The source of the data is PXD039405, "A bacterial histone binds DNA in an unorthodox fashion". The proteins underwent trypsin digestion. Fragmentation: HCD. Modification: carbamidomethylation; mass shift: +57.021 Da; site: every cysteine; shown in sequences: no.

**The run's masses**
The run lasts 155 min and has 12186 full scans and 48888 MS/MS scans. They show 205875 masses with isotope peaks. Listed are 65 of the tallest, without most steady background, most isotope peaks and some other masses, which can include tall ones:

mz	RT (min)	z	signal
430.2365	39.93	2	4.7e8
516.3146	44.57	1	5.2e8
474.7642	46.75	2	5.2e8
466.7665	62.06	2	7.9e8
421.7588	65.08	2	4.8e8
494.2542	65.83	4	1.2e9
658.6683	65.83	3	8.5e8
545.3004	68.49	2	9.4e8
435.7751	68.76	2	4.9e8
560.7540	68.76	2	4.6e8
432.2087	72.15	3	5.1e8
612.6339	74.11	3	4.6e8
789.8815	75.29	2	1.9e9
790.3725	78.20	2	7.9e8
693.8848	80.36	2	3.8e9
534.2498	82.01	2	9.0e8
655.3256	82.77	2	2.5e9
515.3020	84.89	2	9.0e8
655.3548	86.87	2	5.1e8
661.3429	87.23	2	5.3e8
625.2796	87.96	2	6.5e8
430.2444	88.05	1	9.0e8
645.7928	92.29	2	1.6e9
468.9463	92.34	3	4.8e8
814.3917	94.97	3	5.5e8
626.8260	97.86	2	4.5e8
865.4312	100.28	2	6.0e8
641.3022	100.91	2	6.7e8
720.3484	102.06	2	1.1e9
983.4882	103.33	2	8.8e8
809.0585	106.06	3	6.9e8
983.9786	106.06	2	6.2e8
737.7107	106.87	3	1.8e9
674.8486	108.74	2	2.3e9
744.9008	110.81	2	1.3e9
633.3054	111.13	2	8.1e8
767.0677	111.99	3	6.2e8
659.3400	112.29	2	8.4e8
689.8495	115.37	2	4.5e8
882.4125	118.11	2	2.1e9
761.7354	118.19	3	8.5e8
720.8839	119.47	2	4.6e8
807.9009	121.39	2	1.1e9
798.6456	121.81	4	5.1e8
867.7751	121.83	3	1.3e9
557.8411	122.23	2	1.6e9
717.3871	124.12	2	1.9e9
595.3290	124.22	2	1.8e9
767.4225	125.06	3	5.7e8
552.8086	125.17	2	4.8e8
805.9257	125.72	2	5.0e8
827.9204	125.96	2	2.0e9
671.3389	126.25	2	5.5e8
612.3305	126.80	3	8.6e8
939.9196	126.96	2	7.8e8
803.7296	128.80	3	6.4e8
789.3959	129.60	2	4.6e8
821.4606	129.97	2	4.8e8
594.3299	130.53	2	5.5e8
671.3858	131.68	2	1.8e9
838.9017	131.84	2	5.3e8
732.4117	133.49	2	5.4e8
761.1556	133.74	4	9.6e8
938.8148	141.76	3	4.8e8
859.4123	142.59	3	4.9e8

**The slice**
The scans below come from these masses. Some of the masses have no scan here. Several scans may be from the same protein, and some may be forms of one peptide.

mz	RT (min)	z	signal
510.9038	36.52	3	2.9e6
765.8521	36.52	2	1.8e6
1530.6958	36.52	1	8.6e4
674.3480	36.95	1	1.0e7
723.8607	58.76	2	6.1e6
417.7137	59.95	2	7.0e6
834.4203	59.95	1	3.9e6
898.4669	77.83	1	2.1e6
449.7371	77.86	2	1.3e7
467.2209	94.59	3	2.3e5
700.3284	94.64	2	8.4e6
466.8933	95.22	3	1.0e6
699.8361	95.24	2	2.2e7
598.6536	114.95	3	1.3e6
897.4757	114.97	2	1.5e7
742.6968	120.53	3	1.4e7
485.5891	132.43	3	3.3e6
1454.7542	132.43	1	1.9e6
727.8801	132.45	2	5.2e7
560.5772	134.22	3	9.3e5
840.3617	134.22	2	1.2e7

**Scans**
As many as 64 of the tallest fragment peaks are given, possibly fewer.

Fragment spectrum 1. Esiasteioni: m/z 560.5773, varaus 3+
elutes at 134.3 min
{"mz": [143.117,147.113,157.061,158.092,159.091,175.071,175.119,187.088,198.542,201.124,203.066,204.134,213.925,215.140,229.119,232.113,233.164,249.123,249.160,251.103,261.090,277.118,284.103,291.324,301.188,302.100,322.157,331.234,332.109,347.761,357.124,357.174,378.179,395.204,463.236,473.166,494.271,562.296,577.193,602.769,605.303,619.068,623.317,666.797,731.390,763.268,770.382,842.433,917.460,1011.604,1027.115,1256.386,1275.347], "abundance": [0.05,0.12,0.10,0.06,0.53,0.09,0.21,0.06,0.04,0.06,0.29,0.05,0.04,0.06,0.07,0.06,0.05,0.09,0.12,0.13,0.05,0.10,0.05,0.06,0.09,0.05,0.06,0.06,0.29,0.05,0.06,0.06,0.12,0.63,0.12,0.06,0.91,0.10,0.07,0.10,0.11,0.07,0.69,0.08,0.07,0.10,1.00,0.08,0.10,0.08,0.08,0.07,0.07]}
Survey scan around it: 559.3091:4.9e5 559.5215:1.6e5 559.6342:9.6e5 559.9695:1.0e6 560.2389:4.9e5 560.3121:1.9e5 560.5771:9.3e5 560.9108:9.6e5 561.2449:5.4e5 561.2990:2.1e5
Explained peaks:
- y1-NH3, 158.092
- imm(W), 159.091
- a2, 175.071
- y1, 175.119
- int(EV-CO), 201.124
- b2, 203.066
- int(EV), 229.119
- int(FE-CO), 249.123
- int(EM), 261.090
- int(FE), 277.118
- b3, 332.109
- y3-NH3, 378.179
- y3, 395.204
- y4, 494.271
- b5, 577.193
- y5-H2O, 605.303
- y5, 623.317
- b6, 763.268
- y6, 770.382
Peptide candidates:
- SDEMNWFFEVGYR: 99%

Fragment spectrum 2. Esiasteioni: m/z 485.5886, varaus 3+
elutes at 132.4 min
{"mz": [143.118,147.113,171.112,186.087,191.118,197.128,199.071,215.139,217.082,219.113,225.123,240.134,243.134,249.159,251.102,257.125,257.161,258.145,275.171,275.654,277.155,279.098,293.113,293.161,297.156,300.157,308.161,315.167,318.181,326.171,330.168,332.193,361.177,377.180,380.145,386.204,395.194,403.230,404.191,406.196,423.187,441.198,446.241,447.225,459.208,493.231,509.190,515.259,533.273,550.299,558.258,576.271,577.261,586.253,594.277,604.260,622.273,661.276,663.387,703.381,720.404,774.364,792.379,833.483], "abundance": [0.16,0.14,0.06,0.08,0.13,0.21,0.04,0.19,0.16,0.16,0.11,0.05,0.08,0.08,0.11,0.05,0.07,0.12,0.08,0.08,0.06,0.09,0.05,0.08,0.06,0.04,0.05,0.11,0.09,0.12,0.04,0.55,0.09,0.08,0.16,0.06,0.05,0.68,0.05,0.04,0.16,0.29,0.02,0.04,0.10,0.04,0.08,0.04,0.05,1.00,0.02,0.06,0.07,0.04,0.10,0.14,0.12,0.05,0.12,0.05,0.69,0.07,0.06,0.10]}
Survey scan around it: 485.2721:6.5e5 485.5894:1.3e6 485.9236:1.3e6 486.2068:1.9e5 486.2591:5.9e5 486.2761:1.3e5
Explained peaks:
- int(LG-CO), 143.118
- y1, 147.113
- int(LG), 171.112
- int(GQ), 186.087
- int(FA-CO), 191.118
- int(TD-H2O), 199.071
- a2, 215.139
- int(TD), 217.082
- int(FA), 219.113
- b2-H2O, 225.123
- b2, 243.134
- int(YL-CO), 249.159
- int(DY-CO), 251.102
- int(AGQ), 257.125
- y2-H2O, 257.161
- y2-NH3, 258.145
- y2, 275.171
- y5++, 275.654
- int(YL), 277.155
- int(DY), 279.098
- y3-NH3, 315.167
- int(GIF), 318.181
- b3-H2O, 326.171
- int(LTD), 330.168
- y3, 332.193
- int(TDY), 380.145
- y4-NH3, 386.204
- y4, 403.230
- int(FAGQ), 404.191
- b4-H2O, 441.198
- b4, 459.208
- int(LTDY), 493.231
- y5-NH3, 533.273
- y5, 550.299
- a5, 594.277
- b5-H2O, 604.260
- b5, 622.273
- y6, 663.387
- y7-NH3, 703.381
- y7, 720.404
- b7-H2O, 774.364
- b7, 792.379
- y8, 833.483
Peptide candidates:
- ELTDYLGIFAGQK: 99%

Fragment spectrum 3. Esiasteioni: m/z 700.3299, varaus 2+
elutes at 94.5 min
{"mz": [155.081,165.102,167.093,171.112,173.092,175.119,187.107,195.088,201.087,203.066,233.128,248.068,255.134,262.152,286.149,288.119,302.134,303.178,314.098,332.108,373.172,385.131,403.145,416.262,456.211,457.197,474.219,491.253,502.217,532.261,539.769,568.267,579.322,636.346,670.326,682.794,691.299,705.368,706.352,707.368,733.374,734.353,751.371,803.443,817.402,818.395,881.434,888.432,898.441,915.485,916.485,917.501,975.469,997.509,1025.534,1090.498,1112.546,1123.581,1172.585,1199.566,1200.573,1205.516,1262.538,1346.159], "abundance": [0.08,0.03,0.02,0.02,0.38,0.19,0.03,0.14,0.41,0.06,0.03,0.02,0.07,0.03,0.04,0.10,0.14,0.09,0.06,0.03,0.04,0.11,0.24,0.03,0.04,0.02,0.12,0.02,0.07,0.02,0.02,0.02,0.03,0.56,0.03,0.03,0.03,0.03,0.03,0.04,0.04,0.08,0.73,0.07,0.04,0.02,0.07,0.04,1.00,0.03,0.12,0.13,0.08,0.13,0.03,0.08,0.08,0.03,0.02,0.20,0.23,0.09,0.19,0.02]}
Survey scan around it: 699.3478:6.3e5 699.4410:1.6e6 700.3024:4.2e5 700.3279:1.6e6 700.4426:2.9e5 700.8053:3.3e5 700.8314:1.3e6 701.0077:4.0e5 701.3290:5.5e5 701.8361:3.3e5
Explained peaks:
- a2, 173.092
- y1, 175.119
- b2, 201.087
- int(SD), 203.066
- y2-NH3, 286.149
- b3, 288.119
- int(SDV), 302.134
- y2, 303.178
- int(ESD-H2O), 314.098
- int(ESD), 332.108
- b4-H2O, 385.131
- b4, 403.145
- y3, 416.262
- a5, 474.219
- b5, 502.217
- y4, 579.322
- y5, 636.346
- y6-NH3, 734.353
- y6, 751.371
- y7, 898.441
- y8, 997.509
- y9, 1112.546
- y10, 1199.566
- y10 M+1, 1200.573
Peptide candidates:
- AESDVFN[+0.9840]GYIQR: 99%

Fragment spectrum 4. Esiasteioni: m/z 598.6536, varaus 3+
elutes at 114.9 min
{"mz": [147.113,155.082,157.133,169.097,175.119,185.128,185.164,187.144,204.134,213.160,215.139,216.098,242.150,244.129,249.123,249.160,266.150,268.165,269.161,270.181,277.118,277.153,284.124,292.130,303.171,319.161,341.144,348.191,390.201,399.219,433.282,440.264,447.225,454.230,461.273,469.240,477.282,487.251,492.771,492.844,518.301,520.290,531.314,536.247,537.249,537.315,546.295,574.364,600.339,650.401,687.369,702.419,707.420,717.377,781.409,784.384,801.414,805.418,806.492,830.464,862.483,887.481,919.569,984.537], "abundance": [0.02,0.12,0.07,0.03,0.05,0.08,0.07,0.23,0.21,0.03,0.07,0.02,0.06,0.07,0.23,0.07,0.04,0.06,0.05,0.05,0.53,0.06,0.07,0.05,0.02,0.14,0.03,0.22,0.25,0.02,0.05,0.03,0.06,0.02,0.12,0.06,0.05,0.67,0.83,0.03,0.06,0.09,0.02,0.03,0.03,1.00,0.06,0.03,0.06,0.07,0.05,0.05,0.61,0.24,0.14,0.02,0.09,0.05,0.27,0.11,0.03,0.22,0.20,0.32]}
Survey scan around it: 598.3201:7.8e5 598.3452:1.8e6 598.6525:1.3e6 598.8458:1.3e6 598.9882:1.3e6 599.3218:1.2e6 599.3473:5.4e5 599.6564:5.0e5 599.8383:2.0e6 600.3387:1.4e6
Explained peaks:
- y1, 147.113
- a2, 157.133
- b2, 185.128
- y2, 204.134
- y5++, 244.129
- int(PAD), 284.124
- y3, 319.161
- int(PADG), 341.144
- b3, 348.191
- y4, 390.201
- a4, 433.282
- b4, 461.273
- y5-H2O, 469.240
- y5, 487.251
- int(YLLQ), 518.301
- b5, 574.364
- y6, 600.339
- y7, 687.369
- b6, 702.419
- y8-NH3, 784.384
- y8, 801.414
- y14++, 805.418
Peptide candidates:
- LAYLLQYQNSIPADGK: 99%
Likely co-fragmented peptide: FELVGIPPAPR (2+), giving y1 175.119, b2 277.118, y4 440.264, y5 537.315, b5 546.295, y6 650.401, y7 707.420, y8 806.492, y9 919.569

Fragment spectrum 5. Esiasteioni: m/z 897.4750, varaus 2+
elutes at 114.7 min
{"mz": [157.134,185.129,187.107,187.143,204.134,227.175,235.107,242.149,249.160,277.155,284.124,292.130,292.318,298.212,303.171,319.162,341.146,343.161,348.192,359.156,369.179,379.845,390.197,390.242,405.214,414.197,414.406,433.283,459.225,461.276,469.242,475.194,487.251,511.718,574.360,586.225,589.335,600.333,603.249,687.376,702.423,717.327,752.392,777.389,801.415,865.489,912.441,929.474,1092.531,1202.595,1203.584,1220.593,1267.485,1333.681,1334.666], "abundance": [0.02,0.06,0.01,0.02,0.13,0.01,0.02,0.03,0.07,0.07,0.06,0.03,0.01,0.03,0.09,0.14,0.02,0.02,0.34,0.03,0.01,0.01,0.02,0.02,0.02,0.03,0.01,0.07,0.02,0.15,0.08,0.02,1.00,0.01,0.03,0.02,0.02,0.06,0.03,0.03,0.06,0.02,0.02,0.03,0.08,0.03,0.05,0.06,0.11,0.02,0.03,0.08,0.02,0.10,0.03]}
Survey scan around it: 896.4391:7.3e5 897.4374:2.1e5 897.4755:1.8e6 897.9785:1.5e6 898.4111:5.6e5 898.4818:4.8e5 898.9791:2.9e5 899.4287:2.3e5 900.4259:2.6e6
Same neutral mass as scan 4, at another charge and at about the same time. Shared peaks include that scan's b6, y2, y3, y4, y5, y6, y7 and y8.
Explained peaks:
- a2, 157.134
- b2, 185.129
- y2-NH3, 187.107
- y2, 204.134
- int(LL), 227.175
- int(AY), 235.107
- int(LQ), 242.149
- int(YL-CO), 249.160
- int(YL), 277.155
- int(PAD), 284.124
- int(QY), 292.130
- y3, 319.162
- int(PADG), 341.146
- b3, 348.192
- y4, 390.197
- int(YLL), 390.242
- int(LQY), 405.214
- a4, 433.283
- b4, 461.276
- y5-H2O, 469.242
- y5, 487.251
- b5, 574.360
- y6, 600.333
- y7, 687.376
- b6, 702.423
- y8, 801.415
- b7, 865.489
- y9-NH3, 912.441
- y9, 929.474
- y10, 1092.531
- y11-H2O, 1202.595
- y11, 1220.593
- y12, 1333.681
Peptide candidates:
- LAYLLQYQNSIPADGK: 99%

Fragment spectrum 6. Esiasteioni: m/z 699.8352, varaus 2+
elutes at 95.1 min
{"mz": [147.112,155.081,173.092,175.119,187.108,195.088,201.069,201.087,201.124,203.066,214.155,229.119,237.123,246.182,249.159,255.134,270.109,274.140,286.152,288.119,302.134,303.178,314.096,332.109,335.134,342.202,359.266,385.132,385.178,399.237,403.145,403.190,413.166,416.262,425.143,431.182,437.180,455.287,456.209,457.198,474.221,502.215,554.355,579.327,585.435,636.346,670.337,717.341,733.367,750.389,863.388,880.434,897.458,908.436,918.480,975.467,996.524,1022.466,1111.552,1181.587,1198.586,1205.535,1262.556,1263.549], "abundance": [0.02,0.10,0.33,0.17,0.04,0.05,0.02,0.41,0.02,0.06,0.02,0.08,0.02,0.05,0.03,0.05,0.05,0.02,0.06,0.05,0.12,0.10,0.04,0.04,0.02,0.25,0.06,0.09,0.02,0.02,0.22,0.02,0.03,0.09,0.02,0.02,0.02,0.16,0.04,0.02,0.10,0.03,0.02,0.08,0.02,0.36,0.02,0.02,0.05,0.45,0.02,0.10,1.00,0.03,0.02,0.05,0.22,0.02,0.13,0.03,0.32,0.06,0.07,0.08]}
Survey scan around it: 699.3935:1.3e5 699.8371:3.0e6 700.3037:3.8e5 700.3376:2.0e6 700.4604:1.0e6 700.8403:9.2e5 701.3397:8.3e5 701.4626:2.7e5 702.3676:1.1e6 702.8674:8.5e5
Against scan 3, the neutral mass is about 0.99 Da lighter. Shared peaks include that scan's b3, b4, b5, y1, y2, y3, y4 and y5. Shifted by that mass: scan 3's y6 to 750.389, y7 to 897.458, y8 to 996.524, y9 to 1111.552, y10 to 1198.586.
Explained peaks:
- a2, 173.092
- y1, 175.119
- b2, 201.087
- int(SD), 203.066
- b3-H2O, 270.109
- y2-NH3, 286.152
- b3, 288.119
- int(SDV), 302.134
- y2, 303.178
- int(ESD-H2O), 314.096
- int(ESD), 332.109
- int(NGY), 335.134
- b4-H2O, 385.132
- y3-NH3, 399.237
- b4, 403.145
- y3, 416.262
- a5, 474.221
- b5, 502.215
- y4, 579.327
- y5, 636.346
- y6-NH3, 733.367
- y6, 750.389
- y7-NH3, 880.434
- y7, 897.458
- y8, 996.524
- y9, 1111.552
- y10, 1198.586
Peptide candidates:
- AESDVFNGYIQR: 99%

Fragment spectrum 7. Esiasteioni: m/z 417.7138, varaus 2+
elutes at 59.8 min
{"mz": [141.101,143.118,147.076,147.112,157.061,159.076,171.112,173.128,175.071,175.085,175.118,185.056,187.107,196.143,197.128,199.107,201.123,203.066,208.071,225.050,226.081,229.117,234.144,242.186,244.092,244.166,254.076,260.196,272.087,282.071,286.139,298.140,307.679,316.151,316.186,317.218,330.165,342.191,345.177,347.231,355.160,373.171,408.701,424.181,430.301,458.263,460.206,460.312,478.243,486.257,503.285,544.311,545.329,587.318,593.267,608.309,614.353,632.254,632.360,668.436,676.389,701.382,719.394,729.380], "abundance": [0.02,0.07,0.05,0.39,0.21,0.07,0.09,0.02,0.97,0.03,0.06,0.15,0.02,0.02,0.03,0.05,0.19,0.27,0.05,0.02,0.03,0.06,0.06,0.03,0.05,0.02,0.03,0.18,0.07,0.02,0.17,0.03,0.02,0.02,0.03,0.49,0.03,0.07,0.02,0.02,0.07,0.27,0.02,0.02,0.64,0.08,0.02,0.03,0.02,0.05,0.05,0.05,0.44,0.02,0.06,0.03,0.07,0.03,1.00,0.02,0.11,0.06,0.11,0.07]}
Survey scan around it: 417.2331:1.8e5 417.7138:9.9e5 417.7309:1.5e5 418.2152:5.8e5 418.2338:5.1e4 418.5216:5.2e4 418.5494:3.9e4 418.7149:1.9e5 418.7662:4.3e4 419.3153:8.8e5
Explained peaks:
- int(LG-CO), 143.118
- y1, 147.112
- int(LG), 171.112
- a2, 175.071
- b2-H2O, 185.056
- int(DL-CO), 201.123
- b2, 203.066
- int(DL), 229.117
- y2-H2O, 242.186
- y2, 260.196
- b3-H2O, 272.087
- int(DLG), 286.139
- int(SDL-H2O), 298.140
- y6-H2O++, 307.679
- int(SDL), 316.151
- y3, 317.218
- int(SDLG), 373.171
- y4, 430.301
- y5, 545.329
- y6-H2O, 614.353
- y6, 632.360
- y7-H2O, 701.382
- y7, 719.394
Peptide candidates:
- DSSDLGLK: 99%

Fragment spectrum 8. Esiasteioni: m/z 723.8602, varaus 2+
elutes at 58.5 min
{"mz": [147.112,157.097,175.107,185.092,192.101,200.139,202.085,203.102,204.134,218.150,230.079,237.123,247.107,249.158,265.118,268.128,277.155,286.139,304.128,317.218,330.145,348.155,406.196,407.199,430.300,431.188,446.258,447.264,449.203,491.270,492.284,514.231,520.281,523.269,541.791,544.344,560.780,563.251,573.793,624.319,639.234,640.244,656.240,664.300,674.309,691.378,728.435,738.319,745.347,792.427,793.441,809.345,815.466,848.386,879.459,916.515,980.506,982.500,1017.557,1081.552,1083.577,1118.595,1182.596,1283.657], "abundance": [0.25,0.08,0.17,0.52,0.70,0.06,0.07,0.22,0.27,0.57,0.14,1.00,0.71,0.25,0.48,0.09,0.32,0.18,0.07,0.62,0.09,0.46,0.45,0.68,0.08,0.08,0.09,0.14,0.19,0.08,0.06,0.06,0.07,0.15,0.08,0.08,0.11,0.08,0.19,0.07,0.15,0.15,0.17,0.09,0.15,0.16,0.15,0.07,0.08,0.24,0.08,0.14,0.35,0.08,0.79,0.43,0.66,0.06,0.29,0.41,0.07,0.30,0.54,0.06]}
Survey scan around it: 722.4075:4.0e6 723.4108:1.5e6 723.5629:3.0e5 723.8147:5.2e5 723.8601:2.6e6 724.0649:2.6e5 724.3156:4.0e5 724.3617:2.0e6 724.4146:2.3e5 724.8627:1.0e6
Explained peaks:
- y1, 147.112
- int(TT-CO), 175.107
- int(TT-H2O), 185.092
- y2-H2O, 200.139
- int(TT), 203.102
- y2, 218.150
- a2, 237.123
- b2-H2O, 247.107
- b2, 265.118
- y3, 317.218
- b3-H2O, 348.155
- y4, 430.300
- b4-H2O, 449.203
- y5, 544.344
- y6, 691.378
- y7, 792.427
- y8-CH4SO, 815.466
- y8, 879.459
- y9, 980.506
- y10-CH4SO, 1017.557
- y10, 1081.552
- y11-CH4SO, 1118.595
- y11, 1182.596
- y12, 1283.657
Peptide candidates:
- YTTTTSTM[+15.9949]NLVAK: 99%

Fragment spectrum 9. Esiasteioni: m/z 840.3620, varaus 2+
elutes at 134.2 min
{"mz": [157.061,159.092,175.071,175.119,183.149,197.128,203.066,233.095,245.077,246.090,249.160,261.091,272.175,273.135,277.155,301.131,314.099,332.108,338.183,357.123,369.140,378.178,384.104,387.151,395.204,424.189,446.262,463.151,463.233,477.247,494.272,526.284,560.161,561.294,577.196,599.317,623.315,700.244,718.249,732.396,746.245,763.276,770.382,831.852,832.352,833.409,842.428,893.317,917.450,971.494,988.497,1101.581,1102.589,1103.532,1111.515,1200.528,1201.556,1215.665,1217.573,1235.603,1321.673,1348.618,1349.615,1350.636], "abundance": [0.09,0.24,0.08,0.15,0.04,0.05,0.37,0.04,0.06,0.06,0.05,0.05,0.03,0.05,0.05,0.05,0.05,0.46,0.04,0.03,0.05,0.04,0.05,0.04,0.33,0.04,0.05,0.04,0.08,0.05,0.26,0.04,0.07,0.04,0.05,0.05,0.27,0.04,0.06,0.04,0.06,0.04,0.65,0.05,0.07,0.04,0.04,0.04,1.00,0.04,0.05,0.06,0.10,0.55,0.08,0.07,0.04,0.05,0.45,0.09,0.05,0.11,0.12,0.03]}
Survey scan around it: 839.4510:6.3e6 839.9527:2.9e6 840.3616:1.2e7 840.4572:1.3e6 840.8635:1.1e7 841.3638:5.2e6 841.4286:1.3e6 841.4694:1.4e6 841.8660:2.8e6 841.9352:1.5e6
Same neutral mass as scan 1, at another charge and at about the same time. The peaks in common include that scan's b3, b5, b6, y1, y3, y4, y5 and y6.
Explained peaks:
- imm(W), 159.092
- a2, 175.071
- y1, 175.119
- b2, 203.066
- int(EM-CO), 233.095
- int(DE), 245.077
- int(MN), 246.090
- int(EM), 261.091
- int(NW-CO), 273.135
- int(NW), 301.131
- b3-H2O, 314.099
- b3, 332.108
- y2, 338.183
- y3-NH3, 378.178
- y3, 395.204
- int(FFE), 424.189
- b4, 463.151
- y4-NH3, 477.247
- y4, 494.272
- b5-NH3, 560.161
- b5, 577.196
- y5, 623.315
- b6-NH3, 746.245
- b6, 763.276
- y6, 770.382
- prec-NH3++, 831.852
- prec-NH3++ M+1, 832.352
- b7-NH3, 893.317
- y7, 917.450
- y8, 1103.532
- y9, 1217.573
- y10, 1348.618
- y10 M+1, 1349.615
Peptide candidates:
- SDEMNWFFEVGYR: 99%

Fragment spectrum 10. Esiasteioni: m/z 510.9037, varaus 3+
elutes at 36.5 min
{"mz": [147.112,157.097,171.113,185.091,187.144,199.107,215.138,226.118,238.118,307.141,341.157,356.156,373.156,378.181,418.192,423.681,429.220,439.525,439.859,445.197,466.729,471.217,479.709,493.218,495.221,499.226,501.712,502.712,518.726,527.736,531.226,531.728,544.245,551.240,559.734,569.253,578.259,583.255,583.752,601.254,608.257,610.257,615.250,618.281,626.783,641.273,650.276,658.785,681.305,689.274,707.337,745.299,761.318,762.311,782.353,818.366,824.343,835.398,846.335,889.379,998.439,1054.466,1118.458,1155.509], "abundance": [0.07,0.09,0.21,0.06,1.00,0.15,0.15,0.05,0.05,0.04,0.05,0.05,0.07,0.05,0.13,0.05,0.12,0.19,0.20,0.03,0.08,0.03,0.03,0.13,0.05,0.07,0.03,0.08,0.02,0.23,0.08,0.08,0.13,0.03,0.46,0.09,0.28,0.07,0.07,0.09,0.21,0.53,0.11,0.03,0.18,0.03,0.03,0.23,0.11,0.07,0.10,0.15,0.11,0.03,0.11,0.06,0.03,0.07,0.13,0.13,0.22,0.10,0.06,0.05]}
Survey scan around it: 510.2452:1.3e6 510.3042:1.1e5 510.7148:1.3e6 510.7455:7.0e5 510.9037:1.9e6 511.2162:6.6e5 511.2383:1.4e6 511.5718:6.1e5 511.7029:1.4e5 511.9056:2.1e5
Explained peaks:
- int(PT-CO), 171.113
- a2, 187.144
- int(PT), 199.107
- b2, 215.138
- y6-CH4SO++, 341.157
- y6++, 373.156
- y7++, 423.681
- y4-CH4SO, 429.220
- y13+++, 439.525
- y13+++ M+1, 439.859
- int(PTGGGT), 471.217
- y4, 493.218
- y10-CH4SO++, 499.226
- y9++, 502.712
- y11-CH4SO++, 527.736
- y10++, 531.226
- y10++ M+1, 531.728
- y5-CH4SO, 544.245
- y11++, 559.734
- y12-CH4SO++, 578.259
- y12-H2O++, 601.254
- y12++, 610.257
- y13-CH4SO++, 626.783
- b13-H2O++, 641.273
- b13++, 650.276
- y13++, 658.785
- y6-CH4SO, 681.305
- y6, 745.299
- y7-CH4SO, 782.353
- y11-CH4SO, 1054.466
- y11, 1118.458
- y12-CH4SO, 1155.509
Peptide candidates:
- TLPTGGGTTHDNM[+15.9949]GR: 99%

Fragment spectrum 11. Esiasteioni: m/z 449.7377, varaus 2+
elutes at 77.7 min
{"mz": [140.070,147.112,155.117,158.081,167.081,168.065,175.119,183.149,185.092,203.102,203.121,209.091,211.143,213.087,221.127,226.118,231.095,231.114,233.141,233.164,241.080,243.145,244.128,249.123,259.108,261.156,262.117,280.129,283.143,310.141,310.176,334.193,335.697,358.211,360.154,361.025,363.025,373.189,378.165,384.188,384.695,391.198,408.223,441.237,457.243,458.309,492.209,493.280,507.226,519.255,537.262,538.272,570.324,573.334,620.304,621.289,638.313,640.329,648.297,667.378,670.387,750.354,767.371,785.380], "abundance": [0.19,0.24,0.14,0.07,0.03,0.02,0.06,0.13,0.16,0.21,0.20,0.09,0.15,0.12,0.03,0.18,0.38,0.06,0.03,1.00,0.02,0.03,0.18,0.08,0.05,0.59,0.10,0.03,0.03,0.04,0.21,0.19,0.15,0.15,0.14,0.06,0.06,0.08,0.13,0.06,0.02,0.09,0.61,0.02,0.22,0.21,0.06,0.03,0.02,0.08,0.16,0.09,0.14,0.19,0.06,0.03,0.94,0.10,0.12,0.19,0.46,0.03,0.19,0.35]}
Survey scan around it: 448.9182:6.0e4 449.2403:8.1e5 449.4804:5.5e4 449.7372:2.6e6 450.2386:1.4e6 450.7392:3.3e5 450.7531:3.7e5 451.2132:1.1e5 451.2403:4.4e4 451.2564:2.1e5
Explained peaks:
- y1, 147.112
- int(TE-CO), 203.102
- int(TE-H2O), 213.087
- int(FT-CO), 221.127
- int(TE), 231.095
- int(FT-H2O), 231.114
- a2, 233.164
- b2-H2O, 243.145
- y2-NH3, 244.128
- int(FT), 249.123
- b2, 261.156
- int(FN), 262.117
- int(FTE-H2O), 360.154
- int(FTE), 378.165
- y6-H2O++, 384.188
- y3-NH3, 391.198
- y3, 408.223
- int(TEFN), 492.209
- y4-H2O, 519.255
- y4, 537.262
- b5-H2O, 620.304
- y5-NH3, 621.289
- b5, 638.313
- y6-H2O, 767.371
- y6, 785.380
Peptide candidates:
- LFTEFNK: 99%

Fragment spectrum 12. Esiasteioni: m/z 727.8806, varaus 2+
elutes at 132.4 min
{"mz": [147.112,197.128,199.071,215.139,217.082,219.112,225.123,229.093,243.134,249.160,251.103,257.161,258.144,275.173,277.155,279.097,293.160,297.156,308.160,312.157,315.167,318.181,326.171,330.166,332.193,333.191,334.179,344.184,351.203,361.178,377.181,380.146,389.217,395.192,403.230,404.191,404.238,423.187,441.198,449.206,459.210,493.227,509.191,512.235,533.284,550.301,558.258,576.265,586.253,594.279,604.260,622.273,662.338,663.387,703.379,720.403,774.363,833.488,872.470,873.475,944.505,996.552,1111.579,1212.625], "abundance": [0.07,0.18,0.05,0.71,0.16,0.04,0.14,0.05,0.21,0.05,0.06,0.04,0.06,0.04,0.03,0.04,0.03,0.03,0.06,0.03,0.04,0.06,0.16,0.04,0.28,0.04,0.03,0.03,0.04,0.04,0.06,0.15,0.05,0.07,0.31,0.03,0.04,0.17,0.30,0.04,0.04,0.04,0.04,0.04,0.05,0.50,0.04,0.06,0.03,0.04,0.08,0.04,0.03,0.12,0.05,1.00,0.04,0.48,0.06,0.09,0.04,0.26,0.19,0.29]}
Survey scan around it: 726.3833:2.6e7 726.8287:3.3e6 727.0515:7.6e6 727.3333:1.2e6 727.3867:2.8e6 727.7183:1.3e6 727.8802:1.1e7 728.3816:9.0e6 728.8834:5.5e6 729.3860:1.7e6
The same neutral mass as scan 2, at another charge and at about the same time. Recurring here: that scan's y1, y2, y3, y4, y5, y6, y7 and y8.
Explained peaks:
- y1, 147.112
- int(TD-H2O), 199.071
- a2, 215.139
- int(TD), 217.082
- int(FA), 219.112
- b2-H2O, 225.123
- b2, 243.134
- int(YL-CO), 249.160
- int(DY-CO), 251.103
- y2-H2O, 257.161
- y2-NH3, 258.144
- y2, 275.173
- int(YL), 277.155
- int(DY), 279.097
- int(LTD-H2O), 312.157
- y3-NH3, 315.167
- int(GIF), 318.181
- b3-H2O, 326.171
- int(LTD), 330.166
- y3, 332.193
- b3, 344.184
- int(TDY), 380.146
- int(GIFA), 389.217
- y4, 403.230
- int(FAGQ), 404.191
- b4-H2O, 441.198
- int(DYLG), 449.206
- b4, 459.210
- int(LTDY), 493.227
- y5, 550.301
- a5, 594.279
- b5-H2O, 604.260
- b5, 622.273
- y6, 663.387
- y7-NH3, 703.379
- y7, 720.403
- b7-H2O, 774.363
- y8, 833.488
- y9, 996.552
- y10, 1111.579
- y11, 1212.625
Peptide candidates:
- ELTDYLGIFAGQK: 99%

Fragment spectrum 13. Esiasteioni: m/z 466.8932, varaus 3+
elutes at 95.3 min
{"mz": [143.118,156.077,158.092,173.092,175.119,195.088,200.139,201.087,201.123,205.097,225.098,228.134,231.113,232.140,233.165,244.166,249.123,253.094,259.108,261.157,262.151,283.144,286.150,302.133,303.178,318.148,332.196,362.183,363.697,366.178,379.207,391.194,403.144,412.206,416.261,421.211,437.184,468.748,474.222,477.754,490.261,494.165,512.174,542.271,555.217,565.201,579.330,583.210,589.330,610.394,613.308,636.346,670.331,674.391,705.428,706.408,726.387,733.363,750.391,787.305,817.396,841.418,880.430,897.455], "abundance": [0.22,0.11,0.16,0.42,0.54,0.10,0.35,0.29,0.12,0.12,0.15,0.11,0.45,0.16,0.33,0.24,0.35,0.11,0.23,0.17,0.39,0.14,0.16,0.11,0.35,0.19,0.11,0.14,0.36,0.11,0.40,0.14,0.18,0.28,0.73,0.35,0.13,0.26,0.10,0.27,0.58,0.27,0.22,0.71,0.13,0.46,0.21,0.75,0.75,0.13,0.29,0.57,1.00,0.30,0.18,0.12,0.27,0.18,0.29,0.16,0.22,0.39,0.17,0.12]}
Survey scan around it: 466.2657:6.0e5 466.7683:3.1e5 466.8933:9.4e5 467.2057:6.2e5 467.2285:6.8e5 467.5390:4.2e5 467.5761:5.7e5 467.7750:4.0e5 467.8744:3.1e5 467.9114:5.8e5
Same neutral mass as scan 6, at another charge and at about the same time. Shared peaks include scan 6's b4, y1, y2, y3, y4, y5, y6 and y7.
Explained peaks:
- y1-NH3, 158.092
- a2, 173.092
- y1, 175.119
- b2, 201.087
- y2-NH3, 286.150
- int(SDV), 302.133
- y2, 303.178
- b4, 403.144
- y3, 416.261
- y4, 579.330
- y5, 636.346
- y6-NH3, 733.363
- y6, 750.391
- y7-NH3, 880.430
- y7, 897.455
Peptide candidates:
- AESDVFNGYIQR: 99%

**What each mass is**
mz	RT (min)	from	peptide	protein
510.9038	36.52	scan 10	TLPTGGGTTHDNM[+15.9949]GR	ydiY
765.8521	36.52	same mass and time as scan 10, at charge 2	TLPTGGGTTHDNM[+15.9949]GR	ydiY
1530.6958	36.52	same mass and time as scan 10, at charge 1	TLPTGGGTTHDNM[+15.9949]GR	ydiY
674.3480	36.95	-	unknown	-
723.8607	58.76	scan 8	YTTTTSTM[+15.9949]NLVAK	ydiY
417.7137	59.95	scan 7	DSSDLGLK	ydiY
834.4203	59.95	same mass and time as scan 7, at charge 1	DSSDLGLK	ydiY
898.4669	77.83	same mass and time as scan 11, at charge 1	LFTEFNK	ydiY
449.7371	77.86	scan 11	LFTEFNK	ydiY
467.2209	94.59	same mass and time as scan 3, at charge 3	AESDVFN[+0.9840]GYIQR	ydiY
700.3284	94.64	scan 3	AESDVFN[+0.9840]GYIQR	ydiY
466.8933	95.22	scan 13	AESDVFNGYIQR	ydiY
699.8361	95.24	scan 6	AESDVFNGYIQR	ydiY
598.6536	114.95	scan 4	LAYLLQYQNSIPADGK	ydiY
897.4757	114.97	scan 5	LAYLLQYQNSIPADGK	ydiY
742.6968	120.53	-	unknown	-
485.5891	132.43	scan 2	ELTDYLGIFAGQK	ydiY
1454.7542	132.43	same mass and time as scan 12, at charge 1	ELTDYLGIFAGQK	ydiY
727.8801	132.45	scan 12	ELTDYLGIFAGQK	ydiY
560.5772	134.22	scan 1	SDEMNWFFEVGYR	ydiY
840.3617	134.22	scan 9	SDEMNWFFEVGYR	ydiY

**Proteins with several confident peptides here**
- Scans 1, 2, 3, 4, 5, 6, 7, 8, 9, 10, 11, 12 and 13: 8 peptides of YdiY protein (ydiY, Q6MRC5). These scans cover residues 90-122, 128-140, 144-165 and 209-237 of its 238 residues.